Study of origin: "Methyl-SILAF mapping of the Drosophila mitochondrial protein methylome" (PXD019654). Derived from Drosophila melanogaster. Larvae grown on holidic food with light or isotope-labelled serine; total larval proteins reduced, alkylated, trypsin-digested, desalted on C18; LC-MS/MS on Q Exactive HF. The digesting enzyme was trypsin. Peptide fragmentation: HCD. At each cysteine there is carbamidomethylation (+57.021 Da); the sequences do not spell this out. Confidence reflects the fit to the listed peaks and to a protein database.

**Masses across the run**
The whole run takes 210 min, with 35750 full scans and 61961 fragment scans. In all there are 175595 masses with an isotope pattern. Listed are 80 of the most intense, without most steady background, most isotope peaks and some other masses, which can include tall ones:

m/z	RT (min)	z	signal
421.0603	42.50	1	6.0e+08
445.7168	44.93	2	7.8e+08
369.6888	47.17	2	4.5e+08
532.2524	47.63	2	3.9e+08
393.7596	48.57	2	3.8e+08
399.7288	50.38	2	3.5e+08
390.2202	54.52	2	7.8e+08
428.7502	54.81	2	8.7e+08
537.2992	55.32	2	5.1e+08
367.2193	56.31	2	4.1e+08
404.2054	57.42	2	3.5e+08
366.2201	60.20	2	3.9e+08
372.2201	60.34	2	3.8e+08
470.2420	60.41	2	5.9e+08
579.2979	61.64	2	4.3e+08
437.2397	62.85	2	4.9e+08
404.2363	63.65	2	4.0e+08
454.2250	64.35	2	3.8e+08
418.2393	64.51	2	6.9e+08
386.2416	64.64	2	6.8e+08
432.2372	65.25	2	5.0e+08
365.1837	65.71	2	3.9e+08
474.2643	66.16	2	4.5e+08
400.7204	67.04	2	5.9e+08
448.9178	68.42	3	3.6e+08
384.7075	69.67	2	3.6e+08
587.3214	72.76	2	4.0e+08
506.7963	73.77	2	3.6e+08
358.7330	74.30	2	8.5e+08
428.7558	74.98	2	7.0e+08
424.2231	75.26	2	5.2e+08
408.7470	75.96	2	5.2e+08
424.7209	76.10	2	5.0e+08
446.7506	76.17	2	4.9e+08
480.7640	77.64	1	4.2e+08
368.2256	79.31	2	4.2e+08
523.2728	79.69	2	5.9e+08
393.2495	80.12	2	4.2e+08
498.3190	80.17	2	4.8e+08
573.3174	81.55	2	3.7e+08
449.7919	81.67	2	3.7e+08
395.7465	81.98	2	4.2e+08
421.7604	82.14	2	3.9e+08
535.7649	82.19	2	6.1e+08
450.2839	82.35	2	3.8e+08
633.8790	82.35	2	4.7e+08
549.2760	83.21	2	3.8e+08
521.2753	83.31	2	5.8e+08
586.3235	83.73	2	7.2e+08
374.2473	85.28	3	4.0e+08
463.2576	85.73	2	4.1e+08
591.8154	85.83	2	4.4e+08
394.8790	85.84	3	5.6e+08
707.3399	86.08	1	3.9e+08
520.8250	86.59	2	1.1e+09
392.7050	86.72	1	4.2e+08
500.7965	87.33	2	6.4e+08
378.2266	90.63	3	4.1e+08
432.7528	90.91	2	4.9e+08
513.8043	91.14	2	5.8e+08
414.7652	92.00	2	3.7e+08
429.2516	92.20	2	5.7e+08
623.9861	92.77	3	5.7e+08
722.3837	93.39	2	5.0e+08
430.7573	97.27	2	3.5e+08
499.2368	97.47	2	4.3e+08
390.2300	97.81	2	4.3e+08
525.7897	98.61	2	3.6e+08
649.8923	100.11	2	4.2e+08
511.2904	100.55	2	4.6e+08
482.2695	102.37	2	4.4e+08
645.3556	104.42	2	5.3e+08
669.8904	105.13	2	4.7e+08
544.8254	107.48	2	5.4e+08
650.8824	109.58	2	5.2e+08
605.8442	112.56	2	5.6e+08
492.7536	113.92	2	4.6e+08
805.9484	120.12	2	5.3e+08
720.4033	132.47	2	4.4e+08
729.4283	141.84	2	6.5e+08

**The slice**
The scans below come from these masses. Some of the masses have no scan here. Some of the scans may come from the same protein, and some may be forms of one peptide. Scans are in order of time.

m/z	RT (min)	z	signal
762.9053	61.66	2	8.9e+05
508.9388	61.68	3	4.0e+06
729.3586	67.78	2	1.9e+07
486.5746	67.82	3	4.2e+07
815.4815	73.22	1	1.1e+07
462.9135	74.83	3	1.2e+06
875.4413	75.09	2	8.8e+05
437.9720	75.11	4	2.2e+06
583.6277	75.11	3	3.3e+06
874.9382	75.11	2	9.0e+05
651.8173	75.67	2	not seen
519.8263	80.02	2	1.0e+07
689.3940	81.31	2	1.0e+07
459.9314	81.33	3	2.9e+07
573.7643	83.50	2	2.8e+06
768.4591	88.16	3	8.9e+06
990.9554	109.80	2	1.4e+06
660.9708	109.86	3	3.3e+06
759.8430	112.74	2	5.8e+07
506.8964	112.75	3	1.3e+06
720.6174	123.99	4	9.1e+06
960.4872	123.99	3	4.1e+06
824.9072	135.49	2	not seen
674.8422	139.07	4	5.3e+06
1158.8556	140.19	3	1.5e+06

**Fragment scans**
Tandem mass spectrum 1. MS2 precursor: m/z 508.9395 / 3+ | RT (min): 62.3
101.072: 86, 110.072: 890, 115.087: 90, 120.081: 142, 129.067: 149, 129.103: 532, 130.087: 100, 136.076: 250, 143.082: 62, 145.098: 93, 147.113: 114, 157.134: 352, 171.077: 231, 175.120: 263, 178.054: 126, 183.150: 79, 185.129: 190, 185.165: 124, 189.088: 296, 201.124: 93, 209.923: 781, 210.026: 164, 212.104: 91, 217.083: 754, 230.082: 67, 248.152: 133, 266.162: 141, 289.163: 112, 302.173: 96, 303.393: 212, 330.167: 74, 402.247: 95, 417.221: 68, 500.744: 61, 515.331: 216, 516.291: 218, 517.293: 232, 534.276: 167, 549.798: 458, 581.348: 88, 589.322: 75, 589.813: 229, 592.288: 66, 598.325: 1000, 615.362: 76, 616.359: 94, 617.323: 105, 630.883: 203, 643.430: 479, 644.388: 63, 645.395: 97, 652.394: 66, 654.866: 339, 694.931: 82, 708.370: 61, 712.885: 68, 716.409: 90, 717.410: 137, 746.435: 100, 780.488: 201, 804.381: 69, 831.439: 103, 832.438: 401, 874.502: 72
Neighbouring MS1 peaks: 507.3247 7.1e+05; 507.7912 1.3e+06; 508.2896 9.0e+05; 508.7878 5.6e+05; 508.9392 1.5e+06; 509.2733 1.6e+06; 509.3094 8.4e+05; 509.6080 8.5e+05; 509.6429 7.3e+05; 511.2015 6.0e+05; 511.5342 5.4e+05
Peak labels: 147.113 [y1 +K], 617.323 [y5], 549.798 [y9(2+)], 598.325 [y10(2+) +P], 654.866 [y11(2+) +L], 217.083 [b2 +TD], 330.167 [b3 +L], 129.103 [y1-H2O], 130.087 [y1-NH3], 589.322 [y10-H2O(2+)], 589.813 [y10-NH3(2+)], 189.088 [a2], 302.173 [a3]
ID: TDLPPIRDGCRPK (90%)
From: NADH dehydrogenase [ubiquinone] 1 alpha subcomplex subunit 12 (ND-B17.2, Q9VQD7)

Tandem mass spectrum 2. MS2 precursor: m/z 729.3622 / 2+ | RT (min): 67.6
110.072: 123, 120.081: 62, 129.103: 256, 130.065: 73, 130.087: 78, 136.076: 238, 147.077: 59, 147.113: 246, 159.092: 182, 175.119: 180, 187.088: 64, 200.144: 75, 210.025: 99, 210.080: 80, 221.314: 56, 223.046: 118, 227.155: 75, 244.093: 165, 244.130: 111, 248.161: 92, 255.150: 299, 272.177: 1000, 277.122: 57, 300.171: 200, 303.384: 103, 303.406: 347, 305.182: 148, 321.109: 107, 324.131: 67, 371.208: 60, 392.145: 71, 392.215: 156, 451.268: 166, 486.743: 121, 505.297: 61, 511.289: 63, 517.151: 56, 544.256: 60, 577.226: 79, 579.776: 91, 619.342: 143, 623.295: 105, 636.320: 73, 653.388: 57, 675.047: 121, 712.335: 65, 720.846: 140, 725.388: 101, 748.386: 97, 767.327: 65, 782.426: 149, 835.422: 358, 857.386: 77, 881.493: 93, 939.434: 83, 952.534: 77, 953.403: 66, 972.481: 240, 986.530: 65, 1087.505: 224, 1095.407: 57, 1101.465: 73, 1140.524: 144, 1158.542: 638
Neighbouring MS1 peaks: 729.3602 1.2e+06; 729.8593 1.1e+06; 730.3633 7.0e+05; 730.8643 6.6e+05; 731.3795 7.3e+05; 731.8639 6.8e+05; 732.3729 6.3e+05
Peak labels: 147.113 [y1 +K], 248.161 [y2 +T], 305.182 [y3 +G], 392.215 [y4 +S], 505.297 [y5 +L], 619.342 [y6 +N], 748.386 [y7 +E], 835.422 [y8 +S], 972.481 [y9 +H], 486.743 [y9(2+)], 1087.505 [y10 +D], 544.256 [y10(2+)], 1158.542 [y11 +A], 579.776 [y11(2+)], 636.320 [y12(2+) +I], 300.171 [b2 +WI], 371.208 [b3 +A], 623.295 [b5 +DH], 129.103 [y1-H2O], 130.087 [y1-NH3], 1140.524 [y11-H2O], 272.177 [a2], 720.846 [p-NH3(2+)], 244.093 [int EN], 324.131 [int ADH], 110.072 [imm H], 159.092 [imm W]
ID: WIADHSENLSGTK (90%)
From: NADH dehydrogenase [ubiquinone] 1 alpha subcomplex subunit 12 (ND-B17.2, Q9VQD7)

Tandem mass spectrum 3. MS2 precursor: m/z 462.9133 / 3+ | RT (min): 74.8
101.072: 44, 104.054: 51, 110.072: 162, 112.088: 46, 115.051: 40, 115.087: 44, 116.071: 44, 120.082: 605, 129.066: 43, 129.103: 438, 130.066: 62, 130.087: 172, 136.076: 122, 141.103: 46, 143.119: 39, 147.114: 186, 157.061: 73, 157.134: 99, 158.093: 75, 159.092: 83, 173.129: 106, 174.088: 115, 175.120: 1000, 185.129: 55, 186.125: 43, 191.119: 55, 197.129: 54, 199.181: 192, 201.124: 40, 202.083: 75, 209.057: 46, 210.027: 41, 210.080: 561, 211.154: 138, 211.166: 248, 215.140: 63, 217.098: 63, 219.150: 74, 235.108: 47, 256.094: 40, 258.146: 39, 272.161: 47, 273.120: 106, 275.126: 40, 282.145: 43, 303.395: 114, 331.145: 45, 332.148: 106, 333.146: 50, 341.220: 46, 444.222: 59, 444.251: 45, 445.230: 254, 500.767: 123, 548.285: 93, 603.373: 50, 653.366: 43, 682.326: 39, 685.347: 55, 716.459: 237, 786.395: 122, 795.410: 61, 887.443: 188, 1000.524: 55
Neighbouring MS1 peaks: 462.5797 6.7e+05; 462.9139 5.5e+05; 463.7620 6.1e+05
Peak labels: 147.114 [y1 +K], 548.285 [y4 +SWQ], 685.347 [y5 +H], 786.395 [y6 +T], 887.443 [y7 +T], 444.222 [y7(2+)], 1000.524 [y8 +I], 500.767 [y8(2+)], 202.083 [b2 +NS], 273.120 [b3 +A], 129.103 [y1-H2O], 130.087 [y1-NH3], 258.146 [y2-NH3], 256.094 [b3-NH3], 174.088 [a2], 272.161 [int SAL], 101.072 [imm Q], 110.072 [imm H], 159.092 [imm W]
ID: NSALITTHSWQK as its M+1 isotope (99%)
From: Cytochrome b5-related protein (Cyt-b5-r, P19967)

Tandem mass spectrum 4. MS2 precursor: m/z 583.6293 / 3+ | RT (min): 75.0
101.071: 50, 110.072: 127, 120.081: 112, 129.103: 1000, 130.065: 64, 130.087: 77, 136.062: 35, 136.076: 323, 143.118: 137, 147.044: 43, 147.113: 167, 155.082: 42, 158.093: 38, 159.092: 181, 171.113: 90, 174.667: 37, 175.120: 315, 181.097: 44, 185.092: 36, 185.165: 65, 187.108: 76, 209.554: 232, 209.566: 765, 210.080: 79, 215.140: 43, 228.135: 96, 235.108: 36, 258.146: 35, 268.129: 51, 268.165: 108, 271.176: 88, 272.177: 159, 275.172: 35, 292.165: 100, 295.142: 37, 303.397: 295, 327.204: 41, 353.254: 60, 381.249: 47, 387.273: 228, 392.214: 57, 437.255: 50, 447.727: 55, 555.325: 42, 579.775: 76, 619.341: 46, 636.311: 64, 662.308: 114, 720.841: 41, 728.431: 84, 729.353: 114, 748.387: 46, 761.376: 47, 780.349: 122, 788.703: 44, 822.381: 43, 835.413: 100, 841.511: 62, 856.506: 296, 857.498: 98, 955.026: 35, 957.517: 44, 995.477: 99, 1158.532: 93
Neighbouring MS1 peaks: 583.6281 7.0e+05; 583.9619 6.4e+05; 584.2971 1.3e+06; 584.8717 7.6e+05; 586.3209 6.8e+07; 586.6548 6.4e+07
Relative to scan 2, this peptide measures about 291.16 Da heavier. Recurring here: scan 2's y1, y4, y6, y7, y8, y11, y11(2+) and y12(2+).
Peak labels: 147.113 [y1 +K], 392.214 [y4 +SGT], 619.341 [y6 +NL], 748.387 [y7 +E], 835.413 [y8 +S], 1158.532 [y11 +ADH], 579.775 [y11(2+)], 636.311 [y12(2+) +I], 729.353 [y13(2+) +W], 292.165 [b2 +YK], 129.103 [y1-H2O], 130.087 [y1-NH3], 720.841 [y13-NH3(2+)], 258.146 [int LSG], 110.072 [imm H], 136.076 [imm Y], 159.092 [imm W]
ID: YKWIADHSENLSGTK (99%)
From: NADH dehydrogenase [ubiquinone] 1 alpha subcomplex subunit 12 (ND-B17.2, Q9VQD7)

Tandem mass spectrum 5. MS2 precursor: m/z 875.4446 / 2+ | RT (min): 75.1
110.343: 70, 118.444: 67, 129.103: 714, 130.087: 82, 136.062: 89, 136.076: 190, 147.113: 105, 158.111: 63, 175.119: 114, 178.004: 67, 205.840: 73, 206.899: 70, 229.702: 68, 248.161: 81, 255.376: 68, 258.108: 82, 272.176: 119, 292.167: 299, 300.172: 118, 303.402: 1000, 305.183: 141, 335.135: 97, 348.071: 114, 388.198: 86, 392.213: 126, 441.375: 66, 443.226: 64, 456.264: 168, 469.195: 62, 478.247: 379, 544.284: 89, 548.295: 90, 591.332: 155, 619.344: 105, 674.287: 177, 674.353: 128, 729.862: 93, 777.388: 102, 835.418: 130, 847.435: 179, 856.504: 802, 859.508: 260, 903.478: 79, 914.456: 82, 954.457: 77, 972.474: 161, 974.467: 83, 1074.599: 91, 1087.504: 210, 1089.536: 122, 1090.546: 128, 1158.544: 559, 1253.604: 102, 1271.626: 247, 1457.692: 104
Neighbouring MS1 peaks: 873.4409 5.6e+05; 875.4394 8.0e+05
Peak labels: 147.113 [y1 +K], 248.161 [y2 +T], 305.183 [y3 +G], 392.213 [y4 +S], 619.344 [y6 +NL], 835.418 [y8 +SE], 972.474 [y9 +H], 1087.504 [y10 +D], 1158.544 [y11 +A], 1271.626 [y12 +I], 292.167 [b2 +YK], 478.247 [b3 +W], 591.332 [b4 +I], 914.456 [b7 +ADH], 129.103 [y1-H2O], 130.087 [y1-NH3], 136.076 [imm Y]
ID: YKWIADHSENLSGTK as its M+1 isotope (99%)
From: NADH dehydrogenase [ubiquinone] 1 alpha subcomplex subunit 12 (ND-B17.2, Q9VQD7)

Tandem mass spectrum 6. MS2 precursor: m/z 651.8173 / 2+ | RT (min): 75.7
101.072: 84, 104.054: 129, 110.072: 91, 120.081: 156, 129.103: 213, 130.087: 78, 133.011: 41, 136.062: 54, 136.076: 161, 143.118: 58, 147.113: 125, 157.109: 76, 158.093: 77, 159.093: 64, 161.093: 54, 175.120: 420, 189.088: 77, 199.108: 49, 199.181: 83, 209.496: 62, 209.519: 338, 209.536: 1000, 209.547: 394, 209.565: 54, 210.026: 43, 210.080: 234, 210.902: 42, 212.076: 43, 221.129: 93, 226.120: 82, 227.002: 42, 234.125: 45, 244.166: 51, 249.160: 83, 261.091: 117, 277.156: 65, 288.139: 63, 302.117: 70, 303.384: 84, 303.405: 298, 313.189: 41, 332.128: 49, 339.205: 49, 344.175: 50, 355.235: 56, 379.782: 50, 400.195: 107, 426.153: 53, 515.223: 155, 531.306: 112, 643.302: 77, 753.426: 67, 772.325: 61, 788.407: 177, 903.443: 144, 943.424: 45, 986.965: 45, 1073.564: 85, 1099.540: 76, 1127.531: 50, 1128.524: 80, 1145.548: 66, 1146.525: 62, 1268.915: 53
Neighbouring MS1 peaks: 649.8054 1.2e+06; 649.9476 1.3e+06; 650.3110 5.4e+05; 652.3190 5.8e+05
Peak labels: 175.120 [y1 +R], 531.306 [y4 +GLW], 788.407 [y7 +GAE], 903.443 [y8 +D], 1146.525 [y10 +QD], 400.195 [b3 +RQD], 515.223 [b4 +D], 772.325 [b7 +GAE], 1128.524 [b10 +GLW], 157.109 [y1-H2O], 158.093 [y1-NH3], 344.175 [y2-NH3], 643.302 [p-NH3(2+)], 101.072 [imm Q], 159.093 [imm W]
ID: RQDDGAEGLWR (99%)
From: Cytochrome b5-related protein (Cyt-b5-r, P19967)

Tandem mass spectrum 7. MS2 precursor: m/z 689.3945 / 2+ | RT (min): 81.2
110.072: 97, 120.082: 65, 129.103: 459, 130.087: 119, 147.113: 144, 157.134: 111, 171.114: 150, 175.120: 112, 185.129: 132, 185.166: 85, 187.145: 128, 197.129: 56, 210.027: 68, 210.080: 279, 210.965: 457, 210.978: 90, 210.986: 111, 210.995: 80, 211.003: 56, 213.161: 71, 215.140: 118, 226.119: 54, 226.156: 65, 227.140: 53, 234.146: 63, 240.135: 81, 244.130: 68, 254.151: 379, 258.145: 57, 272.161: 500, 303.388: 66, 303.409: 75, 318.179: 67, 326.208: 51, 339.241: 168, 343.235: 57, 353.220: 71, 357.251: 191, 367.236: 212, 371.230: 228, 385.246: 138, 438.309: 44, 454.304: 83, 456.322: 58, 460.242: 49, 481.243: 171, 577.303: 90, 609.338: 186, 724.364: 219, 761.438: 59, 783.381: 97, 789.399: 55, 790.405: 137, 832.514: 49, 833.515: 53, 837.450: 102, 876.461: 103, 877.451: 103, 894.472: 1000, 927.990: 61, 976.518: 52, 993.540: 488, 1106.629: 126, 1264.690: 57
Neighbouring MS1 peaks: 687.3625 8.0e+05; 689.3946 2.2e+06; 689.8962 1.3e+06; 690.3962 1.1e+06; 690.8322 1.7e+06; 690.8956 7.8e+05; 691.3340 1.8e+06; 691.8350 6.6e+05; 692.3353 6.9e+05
Peak labels: 147.113 [y1 +K], 318.179 [y3 +GN], 481.243 [y4 +Y], 609.338 [y5 +K], 724.364 [y6 +D], 837.450 [y7 +I], 894.472 [y8 +G], 993.540 [y9 +V], 1106.629 [y10 +L], 1264.690 [y12 +GT], 171.114 [b2 +IG], 272.161 [b3 +T], 385.246 [b4 +L], 129.103 [y1-H2O], 130.087 [y1-NH3], 244.130 [y2-NH3], 876.461 [y8-H2O], 877.451 [y8-NH3], 976.518 [y9-NH3], 254.151 [b3-H2O], 367.236 [b4-H2O], 357.251 [a4], 185.166 [int LV-CO], 187.145 [int TL-CO], 197.129 [int TL-H2O], 213.161 [int LV], 215.140 [int TL], 371.230 [int GTLV]
ID: IGTLVGIDKYGNK (99%)
From: NADH dehydrogenase [ubiquinone] 1 alpha subcomplex subunit 12 (ND-B17.2, Q9VQD7)

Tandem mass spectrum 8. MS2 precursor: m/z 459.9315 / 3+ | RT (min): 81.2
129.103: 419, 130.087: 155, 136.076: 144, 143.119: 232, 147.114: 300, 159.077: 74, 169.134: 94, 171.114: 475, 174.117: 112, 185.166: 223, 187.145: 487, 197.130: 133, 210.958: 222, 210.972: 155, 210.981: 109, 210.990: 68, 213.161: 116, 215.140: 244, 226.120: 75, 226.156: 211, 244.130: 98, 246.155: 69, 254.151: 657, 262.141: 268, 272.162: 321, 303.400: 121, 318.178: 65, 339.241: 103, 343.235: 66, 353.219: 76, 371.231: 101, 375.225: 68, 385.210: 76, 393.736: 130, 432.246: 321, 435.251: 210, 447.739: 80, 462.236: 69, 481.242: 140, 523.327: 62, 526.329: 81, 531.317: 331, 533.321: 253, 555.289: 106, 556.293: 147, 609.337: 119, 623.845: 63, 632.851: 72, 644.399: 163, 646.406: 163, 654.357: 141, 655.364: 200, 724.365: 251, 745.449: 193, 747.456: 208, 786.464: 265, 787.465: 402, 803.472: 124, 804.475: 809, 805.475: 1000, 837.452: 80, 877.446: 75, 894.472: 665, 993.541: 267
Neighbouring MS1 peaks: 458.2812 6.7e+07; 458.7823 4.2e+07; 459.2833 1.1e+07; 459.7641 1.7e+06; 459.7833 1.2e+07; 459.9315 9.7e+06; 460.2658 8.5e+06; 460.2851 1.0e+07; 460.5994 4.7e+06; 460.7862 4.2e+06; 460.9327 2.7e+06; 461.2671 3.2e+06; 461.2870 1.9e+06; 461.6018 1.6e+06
Same neutral mass as scan 7, at another charge and at about the same time. The peaks in common include that scan's y1, y3, y4, y5, y6, y7, y8 and y9.
Peak labels: 147.114 [y1 +K], 318.178 [y3 +GN], 481.242 [y4 +Y], 609.337 [y5 +K], 724.365 [y6 +D], 837.452 [y7 +I], 894.472 [y8 +G], 447.739 [y8(2+)], 993.541 [y9 +V], 632.851 [y12(2+) +GTL], 171.114 [b2 +IG], 272.162 [b3 +T], 129.103 [y1-H2O], 130.087 [y1-NH3], 244.130 [y2-NH3], 877.446 [y8-NH3], 623.845 [y12-H2O(2+)], 254.151 [b3-H2O], 523.327 [b6-H2O], 143.119 [a2], 371.231 [int GTLV], 385.210 [int VGID], 136.076 [imm Y]
ID: IGTLVGIDKYGNK (99%)
From: NADH dehydrogenase [ubiquinone] 1 alpha subcomplex subunit 12 (ND-B17.2, Q9VQD7)

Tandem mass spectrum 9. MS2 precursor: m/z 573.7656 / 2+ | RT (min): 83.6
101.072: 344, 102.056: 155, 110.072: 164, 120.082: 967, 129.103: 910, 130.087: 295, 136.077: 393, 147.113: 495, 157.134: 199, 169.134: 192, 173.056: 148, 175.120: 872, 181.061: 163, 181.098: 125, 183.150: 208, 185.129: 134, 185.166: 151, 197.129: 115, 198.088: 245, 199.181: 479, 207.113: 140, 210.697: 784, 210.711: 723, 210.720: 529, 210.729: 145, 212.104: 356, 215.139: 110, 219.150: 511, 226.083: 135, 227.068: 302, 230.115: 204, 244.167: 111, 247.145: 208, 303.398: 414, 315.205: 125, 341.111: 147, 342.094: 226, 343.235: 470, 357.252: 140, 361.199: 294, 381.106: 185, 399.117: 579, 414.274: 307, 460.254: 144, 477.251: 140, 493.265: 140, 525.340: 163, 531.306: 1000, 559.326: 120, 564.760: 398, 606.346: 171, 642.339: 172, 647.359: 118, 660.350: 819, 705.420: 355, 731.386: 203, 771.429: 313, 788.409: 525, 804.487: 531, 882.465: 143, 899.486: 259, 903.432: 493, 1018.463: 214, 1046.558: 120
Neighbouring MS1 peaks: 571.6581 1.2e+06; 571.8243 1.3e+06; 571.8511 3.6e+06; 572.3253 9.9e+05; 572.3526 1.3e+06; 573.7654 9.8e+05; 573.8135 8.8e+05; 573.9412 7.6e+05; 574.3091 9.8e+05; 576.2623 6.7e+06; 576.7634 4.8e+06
Relative to scan 6, the neutral mass is about 156.10 Da lighter. Shared peaks include scan 6's y1, y4, y7 and y8.
Peak labels: 175.120 [y1 +R], 361.199 [y2 +W], 531.306 [y4 +GL], 660.350 [y5 +E], 731.386 [y6 +A], 788.409 [y7 +G], 903.432 [y8 +D], 1018.463 [y9 +D], 642.339 [y5-H2O], 226.083 [b2-H2O], 227.068 [b2-NH3], 341.111 [b3-H2O], 342.094 [b3-NH3], 399.117 [b4-NH3], 101.072 [a1], 564.760 [p-H2O(2+)], 102.056 [imm E]
ID: QDDGAEGLWR (99%)
From: Cytochrome b5-related protein (Cyt-b5-r, P19967)

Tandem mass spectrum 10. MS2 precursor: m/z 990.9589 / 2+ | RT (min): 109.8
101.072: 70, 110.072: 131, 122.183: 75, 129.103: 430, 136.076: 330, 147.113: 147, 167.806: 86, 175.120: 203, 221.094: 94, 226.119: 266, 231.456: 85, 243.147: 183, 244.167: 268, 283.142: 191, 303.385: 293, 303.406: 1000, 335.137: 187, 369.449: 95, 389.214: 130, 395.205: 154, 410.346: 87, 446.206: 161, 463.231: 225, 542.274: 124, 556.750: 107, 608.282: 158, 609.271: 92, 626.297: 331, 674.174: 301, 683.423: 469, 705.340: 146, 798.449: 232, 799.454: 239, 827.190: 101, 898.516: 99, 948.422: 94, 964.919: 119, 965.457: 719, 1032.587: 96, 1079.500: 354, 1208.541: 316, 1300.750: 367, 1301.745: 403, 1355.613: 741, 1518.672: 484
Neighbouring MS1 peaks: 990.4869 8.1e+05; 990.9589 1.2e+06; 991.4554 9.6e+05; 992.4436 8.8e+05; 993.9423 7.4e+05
Peak labels: 175.120 [y1 +R], 395.205 [y3 +YG], 542.274 [y4 +F], 705.340 [y5 +Y], 965.457 [y7 +PY], 1079.500 [y8 +N], 1208.541 [y9 +E], 1355.613 [y10 +F], 1518.672 [y11 +Y], 221.094 [b2 +YG], 335.137 [b3 +N], 463.231 [b4 +K], 626.297 [b5 +Y], 948.422 [y7-NH3], 446.206 [b4-NH3], 608.282 [b5-H2O], 609.271 [b5-NH3], 243.147 [int NK], 136.076 [imm Y]
ID: YGNKYFENPYYFYGR (99%)
From: NADH dehydrogenase [ubiquinone] 1 alpha subcomplex subunit 12 (ND-B17.2, Q9VQD7)

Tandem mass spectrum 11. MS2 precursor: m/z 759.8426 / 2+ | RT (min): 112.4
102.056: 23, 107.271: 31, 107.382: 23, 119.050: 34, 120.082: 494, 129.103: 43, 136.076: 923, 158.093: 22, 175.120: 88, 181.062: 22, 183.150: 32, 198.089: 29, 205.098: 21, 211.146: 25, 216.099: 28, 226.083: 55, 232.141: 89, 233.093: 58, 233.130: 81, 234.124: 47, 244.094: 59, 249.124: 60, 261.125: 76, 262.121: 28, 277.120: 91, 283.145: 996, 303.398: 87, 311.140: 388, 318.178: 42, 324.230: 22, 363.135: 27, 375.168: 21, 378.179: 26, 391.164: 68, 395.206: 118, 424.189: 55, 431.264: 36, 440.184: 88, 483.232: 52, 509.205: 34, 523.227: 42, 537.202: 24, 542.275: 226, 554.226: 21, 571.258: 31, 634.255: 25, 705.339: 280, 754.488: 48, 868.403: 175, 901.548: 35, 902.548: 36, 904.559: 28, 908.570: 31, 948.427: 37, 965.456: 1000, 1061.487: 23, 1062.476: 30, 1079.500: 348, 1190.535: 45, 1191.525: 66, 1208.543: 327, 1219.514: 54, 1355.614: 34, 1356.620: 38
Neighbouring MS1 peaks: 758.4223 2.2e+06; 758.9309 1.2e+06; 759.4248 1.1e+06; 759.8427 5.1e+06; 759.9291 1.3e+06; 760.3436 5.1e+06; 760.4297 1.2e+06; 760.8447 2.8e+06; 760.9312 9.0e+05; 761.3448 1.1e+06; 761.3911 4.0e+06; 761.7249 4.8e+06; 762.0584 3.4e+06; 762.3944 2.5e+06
Relative to scan 10, this peptide measures about 462.23 Da lighter. Recurring here: scan 10's y1, y3, y4, y5, y7, y8, y9 and y10.
Peak labels: 175.120 [y1 +R], 232.141 [y2 +G], 395.206 [y3 +Y], 542.275 [y4 +F], 705.339 [y5 +Y], 868.403 [y6 +Y], 965.456 [y7 +P], 483.232 [y7(2+)], 1079.500 [y8 +N], 1208.543 [y9 +E], 1355.614 [y10 +F], 311.140 [b2 +YF], 440.184 [b3 +E], 554.226 [b4 +N], 158.093 [y1-NH3], 378.179 [y3-NH3], 948.427 [y7-NH3], 1062.476 [y8-NH3], 1190.535 [y9-H2O], 1191.525 [y9-NH3], 537.202 [b4-NH3], 634.255 [b5-NH3], 283.145 [a2], 216.099 [int EN-CO], 226.083 [int EN-H2O], 233.130 [int PY-CO], 244.094 [int EN], 249.124 [int FE-CO], 261.125 [int PY], 277.120 [int FE], 375.168 [int NPY], 391.164 [int FEN], 424.189 [int PYY], 571.258 [int PYYF], 102.056 [imm E], 120.082 [imm F], 136.076 [imm Y], 1356.620 [y10 M+1]
ID: YFENPYYFYGR (99%)
From: NADH dehydrogenase [ubiquinone] 1 alpha subcomplex subunit 12 (ND-B17.2, Q9VQD7)

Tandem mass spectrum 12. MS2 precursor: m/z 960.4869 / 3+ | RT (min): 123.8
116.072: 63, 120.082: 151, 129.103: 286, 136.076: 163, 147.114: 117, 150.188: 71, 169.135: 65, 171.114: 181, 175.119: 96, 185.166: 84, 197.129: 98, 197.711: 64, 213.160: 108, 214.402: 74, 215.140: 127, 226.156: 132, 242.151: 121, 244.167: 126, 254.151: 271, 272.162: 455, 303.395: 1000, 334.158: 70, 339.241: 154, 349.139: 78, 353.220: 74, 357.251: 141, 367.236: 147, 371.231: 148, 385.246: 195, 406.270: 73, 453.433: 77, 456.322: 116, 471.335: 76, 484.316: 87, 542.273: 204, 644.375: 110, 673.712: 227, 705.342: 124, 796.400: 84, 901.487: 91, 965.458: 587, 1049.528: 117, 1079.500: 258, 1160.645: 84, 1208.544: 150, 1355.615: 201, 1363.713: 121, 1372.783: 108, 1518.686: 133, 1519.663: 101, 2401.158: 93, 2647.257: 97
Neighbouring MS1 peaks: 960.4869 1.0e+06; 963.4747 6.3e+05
Peak labels: 175.119 [y1 +R], 542.273 [y4 +FYG], 705.342 [y5 +Y], 965.458 [y7 +PY], 1079.500 [y8 +N], 1208.544 [y9 +E], 1355.615 [y10 +F], 1518.686 [y11 +Y], 171.114 [b2 +IG], 272.162 [b3 +T], 385.246 [b4 +L], 484.316 [b5 +V], 254.151 [b3-H2O], 367.236 [b4-H2O], 244.167 [a3], 357.251 [a4], 456.322 [a5], 185.166 [int LV-CO], 197.129 [int TL-H2O], 213.160 [int LV], 215.140 [int TL], 371.231 [int GTLV], 120.082 [imm F], 136.076 [imm Y]
ID: IGTLVGIDKYGNKYFENPYYFYGR as its M+2 isotope (98%)
From: NADH dehydrogenase [ubiquinone] 1 alpha subcomplex subunit 12 (ND-B17.2, Q9VQD7)

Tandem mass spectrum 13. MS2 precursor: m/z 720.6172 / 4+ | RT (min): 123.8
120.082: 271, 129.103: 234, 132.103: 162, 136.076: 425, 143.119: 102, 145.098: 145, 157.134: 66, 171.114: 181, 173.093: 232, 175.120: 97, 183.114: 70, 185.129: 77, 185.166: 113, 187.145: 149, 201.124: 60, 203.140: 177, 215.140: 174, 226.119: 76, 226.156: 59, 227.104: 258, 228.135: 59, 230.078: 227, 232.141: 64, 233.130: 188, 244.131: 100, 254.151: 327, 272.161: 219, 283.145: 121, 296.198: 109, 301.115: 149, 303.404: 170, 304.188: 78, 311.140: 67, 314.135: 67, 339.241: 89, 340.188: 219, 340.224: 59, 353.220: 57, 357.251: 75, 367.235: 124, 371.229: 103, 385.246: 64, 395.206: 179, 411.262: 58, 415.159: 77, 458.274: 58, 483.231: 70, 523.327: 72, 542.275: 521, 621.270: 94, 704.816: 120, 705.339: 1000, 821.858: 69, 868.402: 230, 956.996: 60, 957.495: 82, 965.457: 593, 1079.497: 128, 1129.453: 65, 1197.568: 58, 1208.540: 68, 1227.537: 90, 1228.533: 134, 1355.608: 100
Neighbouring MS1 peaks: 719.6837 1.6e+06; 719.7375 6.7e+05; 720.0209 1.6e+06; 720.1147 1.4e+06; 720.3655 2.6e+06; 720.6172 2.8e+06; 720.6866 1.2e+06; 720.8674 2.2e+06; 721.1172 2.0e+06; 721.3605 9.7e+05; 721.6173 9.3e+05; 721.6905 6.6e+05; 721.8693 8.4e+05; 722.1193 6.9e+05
Peak labels: 175.120 [y1 +R], 232.141 [y2 +G], 395.206 [y3 +Y], 542.275 [y4 +F], 705.339 [y5 +Y], 868.402 [y6 +Y], 965.457 [y7 +P], 483.231 [y7(2+)], 1079.497 [y8 +N], 1208.540 [y9 +E], 1355.608 [y10 +F], 1197.568 [y19(2+)], 171.114 [b2 +IG], 272.161 [b3 +T], 385.246 [b4 +L], 956.996 [b17(2+)], 254.151 [b3-H2O], 367.235 [b4-H2O], 523.327 [b6-H2O], 143.119 [a2], 357.251 [a4], 187.145 [int TL-CO], 215.140 [int TL], 244.131 [int DK], 283.145 [int YF-CO], 311.140 [int YF], 371.229 [int GTLV], 120.082 [imm F], 136.076 [imm Y], 957.495 [b17(2+) M+1]
ID: IGTLVGIDKYGNKYFENPYYFYGR as its M+2 isotope (99%)
From: NADH dehydrogenase [ubiquinone] 1 alpha subcomplex subunit 12 (ND-B17.2, Q9VQD7)

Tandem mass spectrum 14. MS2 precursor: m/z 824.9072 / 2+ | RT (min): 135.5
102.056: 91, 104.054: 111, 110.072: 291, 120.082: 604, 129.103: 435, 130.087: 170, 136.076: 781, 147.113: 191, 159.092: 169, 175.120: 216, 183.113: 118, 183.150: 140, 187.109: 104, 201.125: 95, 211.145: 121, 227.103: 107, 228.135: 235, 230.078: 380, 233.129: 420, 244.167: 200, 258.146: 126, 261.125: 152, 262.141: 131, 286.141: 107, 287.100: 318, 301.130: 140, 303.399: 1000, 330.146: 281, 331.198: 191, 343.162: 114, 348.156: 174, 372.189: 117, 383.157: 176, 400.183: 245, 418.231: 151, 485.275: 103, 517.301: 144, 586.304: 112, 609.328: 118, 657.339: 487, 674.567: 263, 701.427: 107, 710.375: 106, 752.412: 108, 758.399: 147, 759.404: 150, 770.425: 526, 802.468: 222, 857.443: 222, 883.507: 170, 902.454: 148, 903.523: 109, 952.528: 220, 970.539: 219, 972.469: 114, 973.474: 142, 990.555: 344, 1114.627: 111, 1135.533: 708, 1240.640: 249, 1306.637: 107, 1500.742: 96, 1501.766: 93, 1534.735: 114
Peak labels: 147.113 [y1 +K], 262.141 [y2 +D], 609.328 [y5 +SFI], 710.375 [y6 +T], 857.443 [y7 +F], 972.469 [y8 +D], 1135.533 [y9 +Y], 228.135 [b2 +IN], 343.162 [b3 +D], 400.183 [b4 +G], 129.103 [y1-H2O], 130.087 [y1-NH3], 383.157 [b4-NH3], 372.189 [a4], 286.141 [int DGI], 287.100 [int NDG], 120.082 [imm F], 136.076 [imm Y], 973.474 [y8 M+1]
ID: INDGIYDFTSFIDK as its M+1 isotope (99%)
From: Cytochrome b5-related protein (Cyt-b5-r, P19967)

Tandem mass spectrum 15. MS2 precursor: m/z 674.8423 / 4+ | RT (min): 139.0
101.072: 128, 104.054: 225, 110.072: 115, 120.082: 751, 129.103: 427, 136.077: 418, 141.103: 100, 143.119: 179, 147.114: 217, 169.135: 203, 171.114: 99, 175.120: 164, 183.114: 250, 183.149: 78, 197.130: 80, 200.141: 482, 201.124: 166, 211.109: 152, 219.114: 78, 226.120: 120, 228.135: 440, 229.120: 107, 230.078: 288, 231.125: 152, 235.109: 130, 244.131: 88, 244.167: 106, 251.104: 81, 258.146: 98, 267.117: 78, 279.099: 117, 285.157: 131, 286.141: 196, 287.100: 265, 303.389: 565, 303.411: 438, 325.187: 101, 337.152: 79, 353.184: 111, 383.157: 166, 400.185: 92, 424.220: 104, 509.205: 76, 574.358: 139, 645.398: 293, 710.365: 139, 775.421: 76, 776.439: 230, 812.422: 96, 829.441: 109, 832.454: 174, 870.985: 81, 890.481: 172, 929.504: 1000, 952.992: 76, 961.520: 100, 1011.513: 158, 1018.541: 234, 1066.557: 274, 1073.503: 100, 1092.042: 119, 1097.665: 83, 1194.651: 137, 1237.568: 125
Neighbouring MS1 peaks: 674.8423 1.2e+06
Peak labels: 175.120 [y1 +R], 775.421 [y6], 832.454 [y7 +G], 929.504 [y8 +P], 1066.557 [y9 +H], 1194.651 [y10 +K], 952.992 [y16(2+)], 1092.042 [y18(2+) +YD], 228.135 [b2 +IN], 400.185 [b4 +DG], 211.109 [b2-NH3], 383.157 [b4-NH3], 200.141 [a2], 286.141 [int DGI], 287.100 [int NDG], 110.072 [imm H], 120.082 [imm F], 136.077 [imm Y]
ID: INDGIYDFTSFIDKHPGGPFWIR as its M+1 isotope (90%)
From: Cytochrome b5-related protein (Cyt-b5-r, P19967)

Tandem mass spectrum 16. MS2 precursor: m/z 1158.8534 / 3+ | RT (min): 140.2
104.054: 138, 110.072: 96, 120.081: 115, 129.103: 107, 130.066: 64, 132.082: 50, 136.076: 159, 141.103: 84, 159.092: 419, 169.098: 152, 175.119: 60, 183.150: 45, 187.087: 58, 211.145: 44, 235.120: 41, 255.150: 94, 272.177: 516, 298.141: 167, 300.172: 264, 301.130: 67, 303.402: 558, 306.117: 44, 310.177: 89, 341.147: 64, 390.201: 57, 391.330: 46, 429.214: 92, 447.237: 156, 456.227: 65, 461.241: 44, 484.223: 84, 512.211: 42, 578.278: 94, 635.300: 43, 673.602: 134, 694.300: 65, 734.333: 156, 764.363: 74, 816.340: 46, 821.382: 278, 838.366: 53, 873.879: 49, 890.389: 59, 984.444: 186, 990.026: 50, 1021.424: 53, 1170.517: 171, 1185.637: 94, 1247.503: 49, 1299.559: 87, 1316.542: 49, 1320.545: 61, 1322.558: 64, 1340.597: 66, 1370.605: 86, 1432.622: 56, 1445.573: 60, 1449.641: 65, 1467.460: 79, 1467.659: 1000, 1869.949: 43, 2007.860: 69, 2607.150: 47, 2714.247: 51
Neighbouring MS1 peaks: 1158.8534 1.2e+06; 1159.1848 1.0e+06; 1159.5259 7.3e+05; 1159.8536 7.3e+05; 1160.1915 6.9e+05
Peak labels: 310.177 [y2 +YK], 447.237 [y3 +H], 578.278 [y4 +M], 764.363 [y5 +W], 821.382 [y6 +G], 984.444 [y7 +Y], 1170.517 [y8 +W], 1299.559 [y9 +E], 1370.605 [y10 +A], 1467.659 [y11 +P], 734.333 [y11(2+)], 1449.641 [y24(2+)], 300.172 [b2 +WI], 429.214 [b3 +E], 838.366 [b14(2+)], 129.103 [y1-H2O], 272.177 [a2], 141.103 [int AP-CO], 169.098 [int AP], 183.150 [int IP-CO], 211.145 [int IP], 235.120 [int PH], 298.141 [int PAE], 301.130 [int HY], 390.201 [int IEF], 461.241 [int IEFA], 484.223 [int PAEW], 512.211 [int GWMH], 694.300 [int PHVNMD], 104.054 [imm M], 110.072 [imm H], 120.081 [imm F], 136.076 [imm Y], 159.092 [imm W]
ID: WIEFAPHVNMDYDGSMIPAEWYGWMHYK as its M+1 isotope (99%)
From: NADH dehydrogenase [ubiquinone] 1 alpha subcomplex subunit 12 (ND-B17.2, Q9VQD7)

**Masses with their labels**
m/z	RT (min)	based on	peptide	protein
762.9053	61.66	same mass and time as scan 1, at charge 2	TDLPPIRDGCRPK	ND-B17.2
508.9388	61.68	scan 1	TDLPPIRDGCRPK	ND-B17.2
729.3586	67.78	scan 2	WIADHSENLSGTK	ND-B17.2
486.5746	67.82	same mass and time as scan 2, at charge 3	WIADHSENLSGTK	ND-B17.2
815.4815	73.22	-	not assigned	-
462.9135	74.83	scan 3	NSALITTHSWQK as its M+1 isotope	Cyt-b5-r
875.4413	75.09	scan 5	YKWIADHSENLSGTK as its M+1 isotope	ND-B17.2
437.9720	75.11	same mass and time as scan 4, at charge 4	YKWIADHSENLSGTK	ND-B17.2
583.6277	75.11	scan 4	YKWIADHSENLSGTK	ND-B17.2
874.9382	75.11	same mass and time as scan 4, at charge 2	YKWIADHSENLSGTK	ND-B17.2
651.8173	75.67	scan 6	RQDDGAEGLWR	Cyt-b5-r
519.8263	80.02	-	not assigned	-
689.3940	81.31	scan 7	IGTLVGIDKYGNK	ND-B17.2
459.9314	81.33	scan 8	IGTLVGIDKYGNK	ND-B17.2
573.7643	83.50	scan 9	QDDGAEGLWR	Cyt-b5-r
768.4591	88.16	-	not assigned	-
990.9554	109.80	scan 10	YGNKYFENPYYFYGR	ND-B17.2
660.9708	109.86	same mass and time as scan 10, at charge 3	YGNKYFENPYYFYGR	ND-B17.2
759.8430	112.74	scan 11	YFENPYYFYGR	ND-B17.2
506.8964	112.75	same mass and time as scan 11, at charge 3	YFENPYYFYGR	ND-B17.2
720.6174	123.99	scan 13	IGTLVGIDKYGNKYFENPYYFYGR as its M+2 isotope	ND-B17.2
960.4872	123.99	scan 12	IGTLVGIDKYGNKYFENPYYFYGR as its M+2 isotope	ND-B17.2
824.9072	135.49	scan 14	INDGIYDFTSFIDK as its M+1 isotope	Cyt-b5-r
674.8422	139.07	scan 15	INDGIYDFTSFIDKHPGGPFWIR as its M+1 isotope	Cyt-b5-r
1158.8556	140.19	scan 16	WIEFAPHVNMDYDGSMIPAEWYGWMHYK as its M+1 isotope	ND-B17.2

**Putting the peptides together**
- Scans 1, 2, 4, 5, 7, 8, 10, 11, 12, 13 and 16: 8 peptides of NADH dehydrogenase [ubiquinone] 1 alpha subcomplex subunit 12 (ND-B17.2, Q9VQD7). These scans cover residues 38-61 and 64-119 of its 142 residues.
- Scans 3, 6, 9, 14 and 15: 5 peptides of Cytochrome b5-related protein (Cyt-b5-r, P19967). These scans cover residues 20-31 and 34-67 of its 436 residues.